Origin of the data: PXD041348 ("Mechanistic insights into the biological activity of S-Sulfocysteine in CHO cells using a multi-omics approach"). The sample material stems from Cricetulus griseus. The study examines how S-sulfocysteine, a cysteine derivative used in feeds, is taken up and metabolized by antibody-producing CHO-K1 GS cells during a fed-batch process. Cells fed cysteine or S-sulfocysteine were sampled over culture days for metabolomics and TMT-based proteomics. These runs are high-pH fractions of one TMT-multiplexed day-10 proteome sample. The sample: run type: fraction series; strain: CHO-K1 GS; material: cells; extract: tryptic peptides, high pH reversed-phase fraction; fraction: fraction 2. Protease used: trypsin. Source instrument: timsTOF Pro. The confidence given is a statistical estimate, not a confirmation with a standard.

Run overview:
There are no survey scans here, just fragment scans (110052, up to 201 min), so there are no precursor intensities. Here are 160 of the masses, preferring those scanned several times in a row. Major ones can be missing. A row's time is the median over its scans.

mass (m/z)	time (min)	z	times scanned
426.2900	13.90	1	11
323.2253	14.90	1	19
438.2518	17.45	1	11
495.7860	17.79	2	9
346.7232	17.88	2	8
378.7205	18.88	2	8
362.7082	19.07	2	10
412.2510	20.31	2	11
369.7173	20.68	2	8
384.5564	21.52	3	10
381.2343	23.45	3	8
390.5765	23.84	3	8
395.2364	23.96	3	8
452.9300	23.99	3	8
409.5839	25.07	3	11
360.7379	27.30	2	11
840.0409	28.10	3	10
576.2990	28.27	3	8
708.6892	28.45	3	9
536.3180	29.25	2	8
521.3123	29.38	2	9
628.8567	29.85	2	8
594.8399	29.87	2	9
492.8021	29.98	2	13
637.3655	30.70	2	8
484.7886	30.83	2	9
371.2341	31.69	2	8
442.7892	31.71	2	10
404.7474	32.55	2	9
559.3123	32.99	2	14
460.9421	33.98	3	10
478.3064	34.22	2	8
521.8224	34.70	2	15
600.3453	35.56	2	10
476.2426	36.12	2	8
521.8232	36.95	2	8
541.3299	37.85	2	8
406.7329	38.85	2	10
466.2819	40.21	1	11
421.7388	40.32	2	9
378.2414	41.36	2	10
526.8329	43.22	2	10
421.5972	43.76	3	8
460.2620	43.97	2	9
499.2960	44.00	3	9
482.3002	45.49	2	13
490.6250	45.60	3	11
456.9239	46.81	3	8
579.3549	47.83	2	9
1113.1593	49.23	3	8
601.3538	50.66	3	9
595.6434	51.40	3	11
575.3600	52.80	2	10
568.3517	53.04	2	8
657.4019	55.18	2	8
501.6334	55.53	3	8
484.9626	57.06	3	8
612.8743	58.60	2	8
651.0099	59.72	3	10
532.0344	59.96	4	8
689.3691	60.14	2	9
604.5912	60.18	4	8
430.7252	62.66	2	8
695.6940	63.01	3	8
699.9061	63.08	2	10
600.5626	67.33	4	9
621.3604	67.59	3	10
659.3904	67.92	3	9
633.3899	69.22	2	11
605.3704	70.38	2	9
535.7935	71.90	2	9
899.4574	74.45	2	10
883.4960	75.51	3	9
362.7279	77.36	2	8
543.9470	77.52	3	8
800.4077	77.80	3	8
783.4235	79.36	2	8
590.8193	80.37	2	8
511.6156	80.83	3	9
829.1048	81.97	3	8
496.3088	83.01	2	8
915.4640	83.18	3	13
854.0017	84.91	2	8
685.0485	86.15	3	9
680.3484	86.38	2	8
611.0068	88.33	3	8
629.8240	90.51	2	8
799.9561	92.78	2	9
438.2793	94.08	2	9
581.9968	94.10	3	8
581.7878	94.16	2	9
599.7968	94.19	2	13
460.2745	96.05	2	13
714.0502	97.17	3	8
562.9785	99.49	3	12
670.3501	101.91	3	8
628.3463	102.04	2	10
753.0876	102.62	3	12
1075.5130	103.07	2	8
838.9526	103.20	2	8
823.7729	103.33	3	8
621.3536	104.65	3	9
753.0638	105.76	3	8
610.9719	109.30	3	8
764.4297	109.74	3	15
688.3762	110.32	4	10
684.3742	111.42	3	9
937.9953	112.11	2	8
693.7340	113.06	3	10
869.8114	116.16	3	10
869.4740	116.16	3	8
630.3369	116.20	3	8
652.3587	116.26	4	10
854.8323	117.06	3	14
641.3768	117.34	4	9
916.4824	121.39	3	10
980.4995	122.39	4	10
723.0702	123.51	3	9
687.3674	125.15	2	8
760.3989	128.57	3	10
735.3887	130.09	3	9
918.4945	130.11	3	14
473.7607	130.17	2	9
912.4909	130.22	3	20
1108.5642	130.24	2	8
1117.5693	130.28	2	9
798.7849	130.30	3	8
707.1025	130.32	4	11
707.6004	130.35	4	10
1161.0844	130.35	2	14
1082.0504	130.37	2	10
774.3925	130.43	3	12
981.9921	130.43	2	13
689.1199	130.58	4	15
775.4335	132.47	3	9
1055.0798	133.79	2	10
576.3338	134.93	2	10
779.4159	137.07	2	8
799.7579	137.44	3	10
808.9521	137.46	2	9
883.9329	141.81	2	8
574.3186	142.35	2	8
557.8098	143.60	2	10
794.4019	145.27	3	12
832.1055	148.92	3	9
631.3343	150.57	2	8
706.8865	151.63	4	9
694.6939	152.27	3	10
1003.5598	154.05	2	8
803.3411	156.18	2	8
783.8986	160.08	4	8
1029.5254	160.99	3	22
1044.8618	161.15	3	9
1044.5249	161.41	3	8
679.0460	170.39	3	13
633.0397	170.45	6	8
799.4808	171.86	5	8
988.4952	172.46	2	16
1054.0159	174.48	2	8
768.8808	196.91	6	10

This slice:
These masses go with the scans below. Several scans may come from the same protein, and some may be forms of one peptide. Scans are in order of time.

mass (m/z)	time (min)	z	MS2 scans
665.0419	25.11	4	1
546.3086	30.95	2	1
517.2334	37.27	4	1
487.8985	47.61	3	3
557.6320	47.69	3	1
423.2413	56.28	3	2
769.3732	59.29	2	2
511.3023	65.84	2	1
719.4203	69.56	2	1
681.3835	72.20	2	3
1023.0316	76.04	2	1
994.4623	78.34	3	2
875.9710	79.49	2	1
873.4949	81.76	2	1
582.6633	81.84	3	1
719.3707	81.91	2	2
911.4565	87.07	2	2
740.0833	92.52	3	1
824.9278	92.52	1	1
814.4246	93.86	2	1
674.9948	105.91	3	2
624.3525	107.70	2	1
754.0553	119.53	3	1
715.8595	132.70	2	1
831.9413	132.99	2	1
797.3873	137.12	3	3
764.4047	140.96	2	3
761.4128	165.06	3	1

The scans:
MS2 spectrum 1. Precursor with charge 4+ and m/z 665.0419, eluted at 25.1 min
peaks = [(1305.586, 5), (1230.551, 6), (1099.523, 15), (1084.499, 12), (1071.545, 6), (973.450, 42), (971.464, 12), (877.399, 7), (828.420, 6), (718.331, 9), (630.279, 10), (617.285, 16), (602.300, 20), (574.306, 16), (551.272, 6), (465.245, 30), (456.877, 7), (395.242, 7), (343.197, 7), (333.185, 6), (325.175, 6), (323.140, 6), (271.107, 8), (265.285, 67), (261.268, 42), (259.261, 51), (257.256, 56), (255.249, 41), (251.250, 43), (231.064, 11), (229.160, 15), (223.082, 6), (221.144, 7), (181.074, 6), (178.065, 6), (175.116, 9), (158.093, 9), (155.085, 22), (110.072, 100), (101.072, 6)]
What each peak is:
175.116 y1 +R
617.285 y5
718.331 y6 +T
973.450 y9 +PGT
465.245 b1 +(+304.21)-C(+57.02)
602.300 b2 +H
971.464 b6
1099.523 b7 +Q
630.279 b8(2+) +C(+57.02)
158.093 y1-NH3
574.306 a2
101.072 imm(Q)
110.072 imm(H)
Sequence: (+304.21)-C(+57.02)HPQSGQC(+57.02)HC(+57.02)QPGTTGPQC(+57.02)R
How sure: strong, 90%

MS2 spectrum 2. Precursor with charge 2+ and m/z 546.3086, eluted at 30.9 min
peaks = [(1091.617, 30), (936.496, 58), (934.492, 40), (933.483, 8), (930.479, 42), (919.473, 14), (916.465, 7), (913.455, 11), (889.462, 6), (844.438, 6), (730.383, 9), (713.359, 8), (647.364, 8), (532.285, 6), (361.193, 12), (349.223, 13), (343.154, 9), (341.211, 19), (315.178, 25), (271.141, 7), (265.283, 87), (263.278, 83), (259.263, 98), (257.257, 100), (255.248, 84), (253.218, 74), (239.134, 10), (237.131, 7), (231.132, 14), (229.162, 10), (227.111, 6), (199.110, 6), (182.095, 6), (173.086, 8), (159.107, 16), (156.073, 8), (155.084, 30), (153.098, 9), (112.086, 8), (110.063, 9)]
What each peak is:
532.285 y5
730.383 y7 +PT
647.364 b4
713.359 y7-NH3
1091.617 prec
112.086 imm(R-NH3)
Sequence: (+304.21)-GPTSVNGR
How sure: moderate, 75%
Next best: anything else (very weak, 25%)

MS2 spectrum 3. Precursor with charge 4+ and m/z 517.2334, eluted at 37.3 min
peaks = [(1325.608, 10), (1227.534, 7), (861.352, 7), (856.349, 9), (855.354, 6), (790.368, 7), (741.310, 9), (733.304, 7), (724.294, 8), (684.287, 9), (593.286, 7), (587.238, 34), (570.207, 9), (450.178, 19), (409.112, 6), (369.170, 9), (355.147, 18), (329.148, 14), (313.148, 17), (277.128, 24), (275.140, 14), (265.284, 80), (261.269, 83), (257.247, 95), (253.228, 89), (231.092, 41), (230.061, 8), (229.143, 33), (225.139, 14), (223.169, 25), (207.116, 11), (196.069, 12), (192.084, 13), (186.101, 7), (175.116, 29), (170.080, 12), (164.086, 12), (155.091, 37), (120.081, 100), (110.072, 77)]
What each peak is:
175.116 y1 +R
450.178 y3 +C(+57.02)D
587.238 y4 +H
684.287 y5 +P
741.310 y6 +G
856.349 y7 +D
1325.608 b8
570.207 y4-NH3
724.294 y6-NH3
110.072 imm(H)
120.081 imm(F)
Sequence: (+304.21)-C(+57.02)QC(+57.02)RPGFDGPHC(+57.02)DR
How sure: strong, 90%

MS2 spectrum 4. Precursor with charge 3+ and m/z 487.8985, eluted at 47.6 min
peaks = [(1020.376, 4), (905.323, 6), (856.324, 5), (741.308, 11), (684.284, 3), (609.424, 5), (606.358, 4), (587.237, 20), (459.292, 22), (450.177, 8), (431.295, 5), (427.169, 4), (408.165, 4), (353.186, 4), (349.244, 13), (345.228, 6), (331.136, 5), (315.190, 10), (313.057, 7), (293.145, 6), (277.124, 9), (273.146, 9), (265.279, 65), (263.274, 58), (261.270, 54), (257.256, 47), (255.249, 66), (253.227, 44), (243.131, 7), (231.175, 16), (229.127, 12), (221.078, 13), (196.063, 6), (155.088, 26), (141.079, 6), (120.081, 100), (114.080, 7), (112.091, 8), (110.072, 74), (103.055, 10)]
Relative to scan 3, the neutral mass is about 604.23 Da lighter. Recurring here: that scan's y3, y4, y5 and y6.
What each peak is:
450.177 y3 +C(+57.02)DR
587.237 y4 +H
684.284 y5 +P
741.308 y6 +G
856.324 y7 +D
459.292 b2 +(+304.21)-PG
606.358 b3 +F
431.295 a2
110.072 imm(H)
120.081 imm(F)
Sequence: (+304.21)-PGFDGPHC(+57.02)DR
How sure: moderate, 75%
Next best: anything else (very weak, 25%)

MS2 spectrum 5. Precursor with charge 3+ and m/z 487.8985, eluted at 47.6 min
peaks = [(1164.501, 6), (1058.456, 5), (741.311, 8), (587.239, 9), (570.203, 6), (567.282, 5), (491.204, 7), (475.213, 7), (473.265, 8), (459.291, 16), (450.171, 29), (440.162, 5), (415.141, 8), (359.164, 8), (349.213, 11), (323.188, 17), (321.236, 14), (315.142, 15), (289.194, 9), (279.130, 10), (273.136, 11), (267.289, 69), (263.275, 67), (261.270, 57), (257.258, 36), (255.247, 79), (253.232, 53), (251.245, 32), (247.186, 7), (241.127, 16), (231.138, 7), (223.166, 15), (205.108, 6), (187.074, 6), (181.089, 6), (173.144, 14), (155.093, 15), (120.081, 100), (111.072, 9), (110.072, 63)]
What each peak is:
450.171 y3 +C(+57.02)DR
587.239 y4 +H
741.311 y6 +GP
459.291 b2 +(+304.21)-PG
570.203 y4-NH3
110.072 imm(H)
120.081 imm(F)
Sequence: (+304.21)-PGFDGPHC(+57.02)DR
How sure: weak, 40%
Next best: anything else (weak, 60%)

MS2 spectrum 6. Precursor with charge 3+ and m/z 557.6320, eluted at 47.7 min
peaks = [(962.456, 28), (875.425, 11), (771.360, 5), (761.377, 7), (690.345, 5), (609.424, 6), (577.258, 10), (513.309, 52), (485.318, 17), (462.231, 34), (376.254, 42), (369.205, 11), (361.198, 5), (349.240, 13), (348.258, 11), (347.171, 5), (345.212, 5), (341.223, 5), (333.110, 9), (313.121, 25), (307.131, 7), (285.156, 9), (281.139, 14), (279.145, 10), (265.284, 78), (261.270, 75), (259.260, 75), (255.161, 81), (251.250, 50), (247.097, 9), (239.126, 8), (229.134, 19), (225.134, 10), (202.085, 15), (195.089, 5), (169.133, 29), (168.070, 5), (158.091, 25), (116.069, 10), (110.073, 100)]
What each peak is:
462.231 y4
577.258 y5 +D
690.345 y6 +I
761.377 y7 +A
875.425 y8 +N
962.456 y9 +S
376.254 b1 +(+304.21)-A
513.309 b2 +H
158.091 y1-NH3
348.258 a1
485.318 a2
110.073 imm(H)
Sequence: (+304.21)-AHPVSNAIDGTER
How sure: very strong, 99%

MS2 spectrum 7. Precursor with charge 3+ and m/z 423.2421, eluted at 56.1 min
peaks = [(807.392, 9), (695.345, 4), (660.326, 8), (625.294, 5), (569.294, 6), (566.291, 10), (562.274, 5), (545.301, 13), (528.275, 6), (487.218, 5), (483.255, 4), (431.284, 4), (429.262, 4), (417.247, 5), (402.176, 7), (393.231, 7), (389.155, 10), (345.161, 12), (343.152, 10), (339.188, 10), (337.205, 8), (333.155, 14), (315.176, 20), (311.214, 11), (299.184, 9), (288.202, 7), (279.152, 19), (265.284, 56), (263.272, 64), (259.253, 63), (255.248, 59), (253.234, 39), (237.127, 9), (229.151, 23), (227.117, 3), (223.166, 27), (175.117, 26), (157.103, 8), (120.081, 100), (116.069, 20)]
What each peak is:
175.117 y1 +R
288.202 y2 +L
417.247 y3 +E
545.301 y4 +Q
660.326 y5 +D
807.392 y6 +F
528.275 y4-NH3
120.081 imm(F)
Sequence: (+304.21)-RFDQELR
How sure: very strong, 99%

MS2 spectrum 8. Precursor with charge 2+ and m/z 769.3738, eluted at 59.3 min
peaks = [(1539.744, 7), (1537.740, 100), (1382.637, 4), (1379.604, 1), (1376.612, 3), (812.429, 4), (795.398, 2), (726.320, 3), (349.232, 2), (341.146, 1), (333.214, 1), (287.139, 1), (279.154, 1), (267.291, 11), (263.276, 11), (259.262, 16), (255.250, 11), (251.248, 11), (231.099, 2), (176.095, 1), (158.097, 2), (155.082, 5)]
What each peak is:
812.429 y8
726.320 b3 +(+304.21)-C(+57.02)TC(+57.02)
287.139 y2-NH3
795.398 y8-NH3
1537.740 prec
Sequence: (+304.21)-C(+57.02)TC(+57.02)PPGLSGER
How sure: weak, 60%
Next best: anything else (weak, 40%)

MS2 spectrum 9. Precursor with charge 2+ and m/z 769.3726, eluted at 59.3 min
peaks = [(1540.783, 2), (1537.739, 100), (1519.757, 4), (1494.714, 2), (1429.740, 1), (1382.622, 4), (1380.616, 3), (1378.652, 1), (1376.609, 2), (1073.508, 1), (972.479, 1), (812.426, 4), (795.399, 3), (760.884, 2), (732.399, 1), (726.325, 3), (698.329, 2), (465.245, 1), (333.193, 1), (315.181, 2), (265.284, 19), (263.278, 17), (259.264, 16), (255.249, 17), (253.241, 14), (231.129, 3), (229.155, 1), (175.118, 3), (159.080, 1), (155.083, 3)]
What each peak is:
175.118 y1 +R
812.426 y8
1073.508 y10 +TC(+57.02)
465.245 b1 +(+304.21)-C(+57.02)
726.325 b3 +TC(+57.02)
795.399 y8-NH3
698.329 a3
1537.739 prec
Sequence: (+304.21)-C(+57.02)TC(+57.02)PPGLSGER
How sure: strong, 90%

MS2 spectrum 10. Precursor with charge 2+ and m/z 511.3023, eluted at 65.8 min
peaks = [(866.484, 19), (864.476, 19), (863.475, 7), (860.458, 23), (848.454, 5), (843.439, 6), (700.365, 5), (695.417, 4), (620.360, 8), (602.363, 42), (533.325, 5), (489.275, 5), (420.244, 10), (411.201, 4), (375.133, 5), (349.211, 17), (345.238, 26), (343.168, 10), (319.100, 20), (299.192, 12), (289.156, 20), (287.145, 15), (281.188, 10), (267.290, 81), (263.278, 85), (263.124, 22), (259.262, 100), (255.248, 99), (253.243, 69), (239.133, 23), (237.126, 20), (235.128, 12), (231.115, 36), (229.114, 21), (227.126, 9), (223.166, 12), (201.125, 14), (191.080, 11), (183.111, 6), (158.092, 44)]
What each peak is:
489.275 y5
602.363 y6 +I
420.244 b1 +(+304.21)-D
533.325 b2 +I
620.360 b3 +S
158.092 y1-NH3
Sequence: (+304.21)-DISIGGR
How sure: very weak, 35%
Next best: anything else (moderate, 65%)

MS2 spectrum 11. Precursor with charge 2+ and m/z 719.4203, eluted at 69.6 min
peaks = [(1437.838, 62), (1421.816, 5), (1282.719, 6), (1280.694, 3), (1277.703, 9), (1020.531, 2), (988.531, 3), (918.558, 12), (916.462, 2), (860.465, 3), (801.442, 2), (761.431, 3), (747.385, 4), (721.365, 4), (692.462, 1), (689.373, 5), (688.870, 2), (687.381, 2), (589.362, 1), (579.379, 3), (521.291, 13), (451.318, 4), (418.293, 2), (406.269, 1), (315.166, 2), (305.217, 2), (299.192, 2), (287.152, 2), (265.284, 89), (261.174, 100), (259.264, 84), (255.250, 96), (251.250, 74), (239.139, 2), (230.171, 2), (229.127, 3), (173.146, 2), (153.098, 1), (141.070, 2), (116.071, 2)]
What each peak is:
451.318 y1 +K(+304.21)
1020.531 y8
418.293 b1 +(+304.21)-L
589.362 b4 +GGG
801.442 b6 +PD
916.462 b7 +D
Sequence: (+304.21)-LGGGPDDAK(+304.21)
How sure: strong, 90%

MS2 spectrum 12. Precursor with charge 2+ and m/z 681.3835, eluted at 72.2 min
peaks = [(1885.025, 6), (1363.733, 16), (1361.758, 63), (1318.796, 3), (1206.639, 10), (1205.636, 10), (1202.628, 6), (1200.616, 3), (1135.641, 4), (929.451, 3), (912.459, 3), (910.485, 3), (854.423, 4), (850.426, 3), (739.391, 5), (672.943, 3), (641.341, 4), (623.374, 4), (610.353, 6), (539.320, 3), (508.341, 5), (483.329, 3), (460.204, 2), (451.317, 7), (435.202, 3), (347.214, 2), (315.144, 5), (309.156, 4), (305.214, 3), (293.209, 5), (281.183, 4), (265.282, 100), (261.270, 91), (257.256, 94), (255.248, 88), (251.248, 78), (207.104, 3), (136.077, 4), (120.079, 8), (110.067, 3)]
What each peak is: nothing assigned
Sequence: not identified

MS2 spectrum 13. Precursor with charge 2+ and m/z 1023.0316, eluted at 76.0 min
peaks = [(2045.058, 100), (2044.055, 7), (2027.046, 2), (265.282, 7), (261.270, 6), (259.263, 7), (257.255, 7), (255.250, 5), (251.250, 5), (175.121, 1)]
What each peak is:
175.121 y1 +R
2045.058 prec
Sequence: (+304.21)-IGQASPDGASAPSGEQLR
How sure: weak, 60%
Next best: anything else (weak, 40%)

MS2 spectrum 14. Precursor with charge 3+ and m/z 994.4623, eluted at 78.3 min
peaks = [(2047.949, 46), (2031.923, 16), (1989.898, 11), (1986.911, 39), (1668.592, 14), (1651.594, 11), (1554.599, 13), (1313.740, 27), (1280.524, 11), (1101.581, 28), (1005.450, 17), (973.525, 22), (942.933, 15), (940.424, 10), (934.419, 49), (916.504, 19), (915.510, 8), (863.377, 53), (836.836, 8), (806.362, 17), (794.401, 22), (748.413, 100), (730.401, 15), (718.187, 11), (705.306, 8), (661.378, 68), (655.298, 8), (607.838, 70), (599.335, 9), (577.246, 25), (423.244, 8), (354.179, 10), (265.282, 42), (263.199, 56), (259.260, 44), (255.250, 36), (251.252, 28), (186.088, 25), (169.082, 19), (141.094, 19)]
What each peak is:
577.246 y5
705.306 y6 +Q
806.362 y7 +T
863.377 y8 +G
934.419 y9 +A
1005.450 y10 +A
1554.599 y14
661.378 b3 +(+304.21)-EQV
748.413 b4 +S
916.504 b6 +PA
973.525 b7 +G
1101.581 b8 +Q
1313.740 b10 +IV
2047.949 b16
1651.594 y15-NH3
730.401 b4-H2O
186.088 GQ internal
354.179 PAGQ internal
Sequence: (+304.21)-EQVSPAGQIVNC(+57.02)DC(+57.02)NAAGTQGNAC(+57.02)R
How sure: very strong, 99%

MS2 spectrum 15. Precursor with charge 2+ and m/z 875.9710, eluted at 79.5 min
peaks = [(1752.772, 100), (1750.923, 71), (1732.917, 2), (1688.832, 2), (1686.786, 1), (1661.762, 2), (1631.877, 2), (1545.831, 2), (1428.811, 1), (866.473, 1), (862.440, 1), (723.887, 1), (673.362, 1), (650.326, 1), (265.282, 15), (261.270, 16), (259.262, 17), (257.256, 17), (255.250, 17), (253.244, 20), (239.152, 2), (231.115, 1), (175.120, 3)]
What each peak is:
175.120 y1 +R
1750.923 prec
Sequence: (+304.21)-AGQLTDNTEATLGR
How sure: weak, 60%
Next best: anything else (weak, 40%)

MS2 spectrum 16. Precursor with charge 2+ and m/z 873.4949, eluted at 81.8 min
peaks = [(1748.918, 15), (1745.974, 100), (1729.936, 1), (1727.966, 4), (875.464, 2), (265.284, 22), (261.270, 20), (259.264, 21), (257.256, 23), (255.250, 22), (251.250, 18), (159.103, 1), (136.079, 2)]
What each peak is:
1745.974 prec
Sequence: (+304.21)-DASTSVSTLEK(+304.21)
How sure: weak, 60%
Next best: anything else (weak, 40%)

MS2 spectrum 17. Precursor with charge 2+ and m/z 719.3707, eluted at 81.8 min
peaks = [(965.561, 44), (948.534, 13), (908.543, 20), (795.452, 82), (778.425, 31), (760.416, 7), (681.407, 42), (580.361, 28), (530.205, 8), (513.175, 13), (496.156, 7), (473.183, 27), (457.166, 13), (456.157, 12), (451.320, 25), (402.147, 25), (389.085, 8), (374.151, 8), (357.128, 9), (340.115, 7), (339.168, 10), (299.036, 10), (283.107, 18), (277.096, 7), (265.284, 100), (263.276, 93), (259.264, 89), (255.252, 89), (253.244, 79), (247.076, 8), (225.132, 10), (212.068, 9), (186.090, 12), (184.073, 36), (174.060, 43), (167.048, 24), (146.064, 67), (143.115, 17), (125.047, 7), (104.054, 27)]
What each peak is:
451.320 y1 +K(+304.21)
580.361 y2 +E
681.407 y3 +T
795.452 y4 +N
908.543 y5 +L
965.561 y6 +G
174.060 b1 +(+42.01)-M
402.147 b3 +NN
473.183 b4 +A
530.205 b5 +G
778.425 y4-NH3
948.534 y6-NH3
456.157 b4-NH3
513.175 b5-NH3
146.064 a1
374.151 a3
104.054 imm(M)
Sequence: (+42.01)-MNNAGLNTEK(+304.21)
How sure: very strong, 99%

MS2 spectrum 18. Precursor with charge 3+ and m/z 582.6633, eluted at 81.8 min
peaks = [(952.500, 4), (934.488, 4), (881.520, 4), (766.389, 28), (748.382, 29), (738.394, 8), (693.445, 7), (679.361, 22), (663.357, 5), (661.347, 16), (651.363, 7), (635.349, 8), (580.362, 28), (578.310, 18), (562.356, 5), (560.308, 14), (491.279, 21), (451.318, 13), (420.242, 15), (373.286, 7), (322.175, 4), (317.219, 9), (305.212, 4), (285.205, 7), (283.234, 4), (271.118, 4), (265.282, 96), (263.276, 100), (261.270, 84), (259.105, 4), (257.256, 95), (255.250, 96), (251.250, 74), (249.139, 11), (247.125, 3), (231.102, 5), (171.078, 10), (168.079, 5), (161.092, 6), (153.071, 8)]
What each peak is:
451.318 y1 +K(+304.21)
580.362 y2 +E
693.445 y3 +L
881.520 y5 +ST
420.242 b1 +(+304.21)-D
491.279 b2 +A
578.310 b3 +S
679.361 b4 +T
766.389 b5 +S
952.500 b7 +VS
562.356 y2-H2O
560.308 b3-H2O
661.347 b4-H2O
748.382 b5-H2O
934.488 b7-H2O
651.363 a4
738.394 a5
305.212 tag ion
Sequence: (+304.21)-DASTSVSTLEK(+304.21)
How sure: very strong, 99%

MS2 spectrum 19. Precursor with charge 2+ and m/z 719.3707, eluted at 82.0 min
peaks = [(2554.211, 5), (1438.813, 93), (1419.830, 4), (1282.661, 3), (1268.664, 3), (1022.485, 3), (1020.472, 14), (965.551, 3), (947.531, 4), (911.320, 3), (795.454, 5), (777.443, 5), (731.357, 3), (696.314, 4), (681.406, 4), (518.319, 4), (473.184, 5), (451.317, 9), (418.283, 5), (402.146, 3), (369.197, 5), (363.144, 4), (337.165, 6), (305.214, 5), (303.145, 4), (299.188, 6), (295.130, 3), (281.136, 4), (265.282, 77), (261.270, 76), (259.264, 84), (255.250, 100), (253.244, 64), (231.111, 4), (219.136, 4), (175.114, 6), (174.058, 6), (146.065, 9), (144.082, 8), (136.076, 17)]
Same precursor as scan 17 and at about the same time. The peaks in common include scan 17's b1, b3, b4, y1, y3, y4 and y6.
What each peak is:
451.317 y1 +K(+304.21)
681.406 y3 +TE
795.454 y4 +N
965.551 y6 +GL
174.058 b1 +(+42.01)-M
402.146 b3 +NN
473.184 b4 +A
777.443 y4-H2O
947.531 y6-H2O
146.065 a1
305.214 tag ion
Sequence: (+42.01)-MNNAGLNTEK(+304.21)
How sure: strong, 90%

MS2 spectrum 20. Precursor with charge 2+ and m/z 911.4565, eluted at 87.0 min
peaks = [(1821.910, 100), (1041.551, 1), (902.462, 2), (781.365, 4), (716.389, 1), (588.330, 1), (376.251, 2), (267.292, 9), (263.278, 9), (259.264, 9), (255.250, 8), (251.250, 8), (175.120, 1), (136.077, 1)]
What each peak is:
175.120 y1 +R
781.365 y6
376.251 b1 +(+304.21)-A
588.330 b3 +PD
716.389 b4 +Q
1041.551 b7 +PLD
902.462 prec-H2O(2+)
1821.910 prec
136.077 imm(Y)
Sequence: (+304.21)-APDQPLDSPYVC(+57.02)R
How sure: strong, 90%

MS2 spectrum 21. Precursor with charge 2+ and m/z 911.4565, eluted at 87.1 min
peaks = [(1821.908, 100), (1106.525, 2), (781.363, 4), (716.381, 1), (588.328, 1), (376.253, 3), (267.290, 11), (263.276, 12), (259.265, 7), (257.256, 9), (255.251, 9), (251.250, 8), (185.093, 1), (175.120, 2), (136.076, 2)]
Same precursor as scan 20 and at about the same time. The peaks in common include scan 20's b1, b3, b4, y1 and y6.
What each peak is:
175.120 y1 +R
781.363 y6
1106.525 y9 +PLD
376.253 b1 +(+304.21)-A
588.328 b3 +PD
716.381 b4 +Q
1821.908 prec
136.076 imm(Y)
Sequence: (+304.21)-APDQPLDSPYVC(+57.02)R
How sure: strong, 90%

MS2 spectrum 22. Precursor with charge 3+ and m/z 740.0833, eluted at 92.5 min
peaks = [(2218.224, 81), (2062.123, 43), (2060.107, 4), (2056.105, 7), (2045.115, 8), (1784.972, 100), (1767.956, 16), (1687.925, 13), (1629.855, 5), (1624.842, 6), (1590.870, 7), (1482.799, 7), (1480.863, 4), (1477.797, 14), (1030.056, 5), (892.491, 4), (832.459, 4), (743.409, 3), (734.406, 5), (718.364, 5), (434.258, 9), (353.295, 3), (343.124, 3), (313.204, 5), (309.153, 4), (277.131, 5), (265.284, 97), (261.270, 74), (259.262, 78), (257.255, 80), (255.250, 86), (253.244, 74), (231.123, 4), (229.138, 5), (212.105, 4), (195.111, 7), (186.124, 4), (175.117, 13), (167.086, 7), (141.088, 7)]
What each peak is: nothing assigned
Sequence: no peptide assigned

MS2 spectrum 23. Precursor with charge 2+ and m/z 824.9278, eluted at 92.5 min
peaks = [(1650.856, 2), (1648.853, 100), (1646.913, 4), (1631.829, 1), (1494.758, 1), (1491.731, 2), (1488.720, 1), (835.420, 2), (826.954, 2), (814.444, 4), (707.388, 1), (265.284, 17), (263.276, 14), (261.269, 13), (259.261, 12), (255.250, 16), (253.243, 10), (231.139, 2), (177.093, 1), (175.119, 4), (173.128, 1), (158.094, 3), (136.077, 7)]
What each peak is:
175.119 y1 +R
814.444 y6
835.420 b5
158.094 y1-NH3
1648.853 prec
136.077 imm(Y)
Sequence: (+304.21)-GTQEDSLLYYR
How sure: weak, 60%
Next best: anything else (weak, 40%)

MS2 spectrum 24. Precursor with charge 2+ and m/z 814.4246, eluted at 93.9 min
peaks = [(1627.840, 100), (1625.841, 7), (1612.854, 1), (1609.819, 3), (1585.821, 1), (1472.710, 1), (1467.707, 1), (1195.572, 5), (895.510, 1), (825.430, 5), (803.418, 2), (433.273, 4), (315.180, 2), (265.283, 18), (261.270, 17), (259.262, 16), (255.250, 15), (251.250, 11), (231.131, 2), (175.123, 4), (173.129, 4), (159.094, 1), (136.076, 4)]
What each peak is:
825.430 y7
1195.572 y11
433.273 b1 +(+304.21)-Q
803.418 b5
1627.840 prec
136.076 imm(Y)
Sequence: (+304.21)-QPTGDYMGVSLR
How sure: weak, 60%
Next best: anything else (weak, 40%)

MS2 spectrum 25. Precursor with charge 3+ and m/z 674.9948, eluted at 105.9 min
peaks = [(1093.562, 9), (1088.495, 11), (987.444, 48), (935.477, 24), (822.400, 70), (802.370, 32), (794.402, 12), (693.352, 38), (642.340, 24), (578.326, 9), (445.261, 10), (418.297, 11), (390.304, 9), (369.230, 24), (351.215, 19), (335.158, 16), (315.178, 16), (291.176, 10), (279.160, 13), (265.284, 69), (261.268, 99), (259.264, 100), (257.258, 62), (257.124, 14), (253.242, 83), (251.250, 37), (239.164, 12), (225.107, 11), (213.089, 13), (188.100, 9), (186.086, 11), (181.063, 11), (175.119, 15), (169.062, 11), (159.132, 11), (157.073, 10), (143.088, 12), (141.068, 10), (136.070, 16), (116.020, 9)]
What each peak is:
175.119 y1 +R
369.230 y3 +PP
642.340 y5 +IC(+57.02)
802.370 y6 +C(+57.02)
987.444 y8 +GQ
1088.495 y9 +T
418.297 b1 +(+304.21)-L
578.326 b2 +C(+57.02)
693.352 b3 +D
822.400 b4 +E
935.477 b5 +L
1093.562 b7 +TG
351.215 y3-H2O
390.304 a1
794.402 a4
Sequence: (+304.21)-LC(+57.02)DELTGQC(+57.02)IC(+57.02)PPR
How sure: very strong, 99%

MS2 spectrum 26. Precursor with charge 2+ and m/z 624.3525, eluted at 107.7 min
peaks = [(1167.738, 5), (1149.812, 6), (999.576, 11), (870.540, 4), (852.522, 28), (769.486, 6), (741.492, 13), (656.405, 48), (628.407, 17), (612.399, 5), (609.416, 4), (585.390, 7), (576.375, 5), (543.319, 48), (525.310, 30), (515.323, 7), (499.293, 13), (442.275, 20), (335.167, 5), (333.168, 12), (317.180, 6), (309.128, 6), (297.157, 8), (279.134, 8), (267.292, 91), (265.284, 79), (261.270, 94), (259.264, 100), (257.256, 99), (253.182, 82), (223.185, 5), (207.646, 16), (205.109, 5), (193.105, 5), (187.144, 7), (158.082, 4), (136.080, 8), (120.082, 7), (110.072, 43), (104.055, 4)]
What each peak is:
442.275 b1 +(+304.21)-H
543.319 b2 +T
656.405 b3 +L
769.486 b4 +I
870.540 b5 +T
999.576 b6 +E
525.310 b2-H2O
852.522 b5-H2O
515.323 a2
628.407 a3
741.492 a4
104.055 imm(M)
110.072 imm(H)
Sequence: (+304.21)-HTLITEMV
How sure: very strong, 98%

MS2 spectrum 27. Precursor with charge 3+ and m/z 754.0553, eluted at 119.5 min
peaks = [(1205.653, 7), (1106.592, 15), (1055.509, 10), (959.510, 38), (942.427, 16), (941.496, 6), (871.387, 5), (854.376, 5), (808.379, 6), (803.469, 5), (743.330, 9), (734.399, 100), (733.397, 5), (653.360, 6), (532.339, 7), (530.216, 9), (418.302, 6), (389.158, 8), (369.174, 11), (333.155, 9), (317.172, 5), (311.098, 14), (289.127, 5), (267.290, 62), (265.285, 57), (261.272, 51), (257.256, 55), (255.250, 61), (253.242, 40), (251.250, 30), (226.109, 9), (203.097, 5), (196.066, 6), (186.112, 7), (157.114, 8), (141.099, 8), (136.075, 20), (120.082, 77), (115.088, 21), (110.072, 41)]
What each peak is:
530.216 y5
743.330 y7 +NV
871.387 y8 +Q
942.427 y9 +A
1055.509 y10 +L
418.302 b1 +(+304.21)-L
532.339 b2 +N
734.399 b4 +SD
959.510 b6 +PQ
1106.592 b7 +F
1205.653 b8 +V
941.496 b6-H2O
110.072 imm(H)
120.082 imm(F)
Sequence: (+304.21)-LNSDPQFVLAQNVGTTHD
How sure: very strong, 99%

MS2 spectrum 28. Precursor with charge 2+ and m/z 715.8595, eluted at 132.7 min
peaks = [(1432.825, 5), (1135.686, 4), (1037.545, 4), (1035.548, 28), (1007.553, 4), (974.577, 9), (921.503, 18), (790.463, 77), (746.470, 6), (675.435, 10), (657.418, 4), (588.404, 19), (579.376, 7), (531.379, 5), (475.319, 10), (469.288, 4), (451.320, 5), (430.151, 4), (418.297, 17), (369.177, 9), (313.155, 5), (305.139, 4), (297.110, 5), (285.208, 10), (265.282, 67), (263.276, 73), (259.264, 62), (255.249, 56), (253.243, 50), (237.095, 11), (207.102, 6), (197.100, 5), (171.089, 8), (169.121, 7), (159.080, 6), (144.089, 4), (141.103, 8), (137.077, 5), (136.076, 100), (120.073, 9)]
What each peak is:
297.110 y2 +YD
418.297 b1 +(+304.21)-L
475.319 b2 +G
588.404 b3 +L
675.435 b4 +S
790.463 b5 +D
921.503 b6 +M
1035.548 b7 +N
657.418 b4-H2O
1007.553 a7
136.076 imm(Y)
Sequence: (+304.21)-LGLSDMNVYD
How sure: very strong, 99%

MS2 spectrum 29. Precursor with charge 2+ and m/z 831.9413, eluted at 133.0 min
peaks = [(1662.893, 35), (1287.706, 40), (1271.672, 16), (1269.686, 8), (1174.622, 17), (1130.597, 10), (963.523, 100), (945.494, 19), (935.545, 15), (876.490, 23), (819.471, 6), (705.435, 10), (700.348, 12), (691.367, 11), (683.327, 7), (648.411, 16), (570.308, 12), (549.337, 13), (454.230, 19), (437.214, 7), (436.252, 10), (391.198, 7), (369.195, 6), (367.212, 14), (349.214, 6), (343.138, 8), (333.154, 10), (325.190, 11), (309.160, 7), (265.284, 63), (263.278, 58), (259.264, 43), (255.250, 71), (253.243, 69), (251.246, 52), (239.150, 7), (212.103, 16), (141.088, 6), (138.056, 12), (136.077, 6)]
What each peak is:
700.348 y6
436.252 b1 +(+304.21)-M
549.337 b2 +I
648.411 b3 +V
705.435 b4 +G
819.471 b5 +N
876.490 b6 +G
963.523 b7 +S
1174.622 b9 +PN
1287.706 b10 +L
683.327 y6-NH3
1269.686 b10-H2O
454.230 PNLE internal
Sequence: (+304.21)-MIVGNGSPNLELD
How sure: very strong, 99%

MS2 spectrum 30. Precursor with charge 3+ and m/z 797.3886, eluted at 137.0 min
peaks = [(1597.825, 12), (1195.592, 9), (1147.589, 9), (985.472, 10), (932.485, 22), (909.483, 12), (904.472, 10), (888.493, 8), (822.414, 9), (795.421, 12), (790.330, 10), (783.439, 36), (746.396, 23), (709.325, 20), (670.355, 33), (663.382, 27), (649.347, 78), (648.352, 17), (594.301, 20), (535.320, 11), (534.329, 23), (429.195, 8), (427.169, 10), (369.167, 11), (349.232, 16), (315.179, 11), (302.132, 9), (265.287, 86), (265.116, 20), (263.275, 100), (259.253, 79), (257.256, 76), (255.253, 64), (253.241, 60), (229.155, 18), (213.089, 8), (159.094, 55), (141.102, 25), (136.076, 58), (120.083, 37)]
What each peak is:
594.301 y6
709.325 y7 +D
822.414 y8 +L
985.472 y9 +Y
534.329 b3 +(+304.21)-ATG
649.347 b4 +D
746.396 b5 +P
932.485 b6 +W
120.083 imm(F)
136.076 imm(Y)
159.094 imm(W)
Sequence: (+304.21)-ATGDPWLTDGSYLDGSGFAR
How sure: strong, 90%

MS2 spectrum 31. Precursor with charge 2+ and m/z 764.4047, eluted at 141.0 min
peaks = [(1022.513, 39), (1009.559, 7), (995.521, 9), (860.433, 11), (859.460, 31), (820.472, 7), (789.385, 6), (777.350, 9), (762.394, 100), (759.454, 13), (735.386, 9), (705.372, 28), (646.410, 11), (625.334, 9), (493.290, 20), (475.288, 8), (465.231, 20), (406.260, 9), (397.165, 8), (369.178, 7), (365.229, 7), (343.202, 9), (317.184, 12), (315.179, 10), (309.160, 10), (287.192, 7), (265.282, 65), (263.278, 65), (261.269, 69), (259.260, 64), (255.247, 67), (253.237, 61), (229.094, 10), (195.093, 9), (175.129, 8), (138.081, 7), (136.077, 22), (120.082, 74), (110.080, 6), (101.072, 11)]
What each peak is:
406.260 b1 +(+304.21)-T
493.290 b2 +S
705.372 b4 +PD
762.394 b5 +G
859.460 b6 +P
1022.513 b7 +Y
475.288 b2-H2O
101.072 imm(Q)
120.082 imm(F)
136.077 imm(Y)
Sequence: (+304.21)-TSPDGPYQVFL
How sure: very strong, 99%

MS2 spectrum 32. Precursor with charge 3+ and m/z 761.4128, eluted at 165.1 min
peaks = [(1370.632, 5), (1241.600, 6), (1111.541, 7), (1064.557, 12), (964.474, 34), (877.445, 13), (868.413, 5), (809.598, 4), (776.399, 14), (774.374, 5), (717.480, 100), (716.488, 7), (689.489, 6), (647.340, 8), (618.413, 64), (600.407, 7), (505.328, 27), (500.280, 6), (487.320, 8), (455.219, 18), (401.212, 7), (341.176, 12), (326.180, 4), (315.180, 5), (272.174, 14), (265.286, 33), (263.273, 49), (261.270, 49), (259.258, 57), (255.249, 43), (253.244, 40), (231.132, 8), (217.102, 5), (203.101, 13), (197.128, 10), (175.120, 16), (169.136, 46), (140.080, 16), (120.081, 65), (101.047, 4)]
What each peak is:
175.120 y1 +R
272.174 y2 +P
401.212 y3 +E
500.280 y4 +V
647.340 y5 +F
776.399 y6 +E
877.445 y7 +T
964.474 y8 +S
1111.541 y9 +F
505.328 b2 +(+304.21)-VT
618.413 b3 +L
717.480 b4 +V
315.180 y5-H2O(2+)
774.374 y13-H2O(2+)
487.320 b2-H2O
600.407 b3-H2O
689.489 a4
197.128 VP internal
120.081 imm(F)
Sequence: (+304.21)-VTLVPVEEFSTEFVEPR
How sure: very strong, 99%

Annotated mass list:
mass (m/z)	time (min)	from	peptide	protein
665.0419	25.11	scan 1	(+304.21)-C(+57.02)HPQSGQC(+57.02)HC(+57.02)QPGTTGPQC(+57.02)R	Lama5
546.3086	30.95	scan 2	(+304.21)-GPTSVNGR (uncertain)	Lama5, if the peptide is right
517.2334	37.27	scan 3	(+304.21)-C(+57.02)QC(+57.02)RPGFDGPHC(+57.02)DR	Lama5
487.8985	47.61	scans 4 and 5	(+304.21)-PGFDGPHC(+57.02)DR (uncertain)	Lama5, if the peptide is right
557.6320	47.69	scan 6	(+304.21)-AHPVSNAIDGTER	Lama5
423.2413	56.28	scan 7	(+304.21)-RFDQELR	Lama5
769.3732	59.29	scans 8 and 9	(+304.21)-C(+57.02)TC(+57.02)PPGLSGER	Lama5
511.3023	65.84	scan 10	(+304.21)-DISIGGR (only a guess)	Lama5, if the peptide is right
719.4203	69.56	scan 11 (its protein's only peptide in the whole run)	(+304.21)-LGGGPDDAK(+304.21)	Akt3 (rests on one peptide)
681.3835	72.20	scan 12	unlabelled	-
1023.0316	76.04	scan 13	(+304.21)-IGQASPDGASAPSGEQLR (uncertain)	Lama5, if the peptide is right
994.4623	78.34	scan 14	(+304.21)-EQVSPAGQIVNC(+57.02)DC(+57.02)NAAGTQGNAC(+57.02)R	Lama5
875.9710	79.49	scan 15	(+304.21)-AGQLTDNTEATLGR (uncertain)	Lama5, if the peptide is right
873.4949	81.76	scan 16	(+304.21)-DASTSVSTLEK(+304.21) (uncertain)	Lama5, if the peptide is right
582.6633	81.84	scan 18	(+304.21)-DASTSVSTLEK(+304.21)	Lama5
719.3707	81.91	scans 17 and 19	(+42.01)-MNNAGLNTEK(+304.21)	Bleomycin hydrolase (A0A8C2LWQ4)
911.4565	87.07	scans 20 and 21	(+304.21)-APDQPLDSPYVC(+57.02)R	Lama5
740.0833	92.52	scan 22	unlabelled	-
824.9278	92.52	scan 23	(+304.21)-GTQEDSLLYYR (uncertain)	Lama5, if the peptide is right
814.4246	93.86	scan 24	(+304.21)-QPTGDYMGVSLR (uncertain)	Lama5, if the peptide is right
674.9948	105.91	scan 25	(+304.21)-LC(+57.02)DELTGQC(+57.02)IC(+57.02)PPR	Lama5
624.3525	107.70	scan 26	(+304.21)-HTLITEMV	Sf1
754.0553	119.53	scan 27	(+304.21)-LNSDPQFVLAQNVGTTHD	Bleomycin hydrolase (A0A8C2LWQ4)
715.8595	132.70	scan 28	(+304.21)-LGLSDMNVYD	Bleomycin hydrolase (A0A8C2LWQ4)
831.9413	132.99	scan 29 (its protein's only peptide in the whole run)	(+304.21)-MIVGNGSPNLELD	Gpat3 (rests on one peptide)
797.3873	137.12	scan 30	(+304.21)-ATGDPWLTDGSYLDGSGFAR	Lama5
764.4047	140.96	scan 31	(+304.21)-TSPDGPYQVFL	Lama5
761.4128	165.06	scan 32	(+304.21)-VTLVPVEEFSTEFVEPR	Lama5

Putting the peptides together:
- Scans 1, 3, 6, 7, 9, 14, 18, 20, 21, 25, 30, 31 and 32: 12 peptides of Laminin subunit alpha-5 (Lama5, G3HGW6). These scans cover residues 121-133, 422-434, 488-512, 610-623, 1192-1208, 1495-1508, 2083-2102, 2133-2143, 2680-2690, 2938-2957, 2969-2975 and 3170-3180 of its 3735 residues. Scans 2, 4, 5, 8, 10, 13, 15, 16, 23 and 24 may belong here too.
- Scans 17, 19, 27 and 28: 3 peptides of Bleomycin hydrolase (A0A8C2LWQ4). These scans cover residues 1-10, 18-35 and 336-345 of its 458 residues.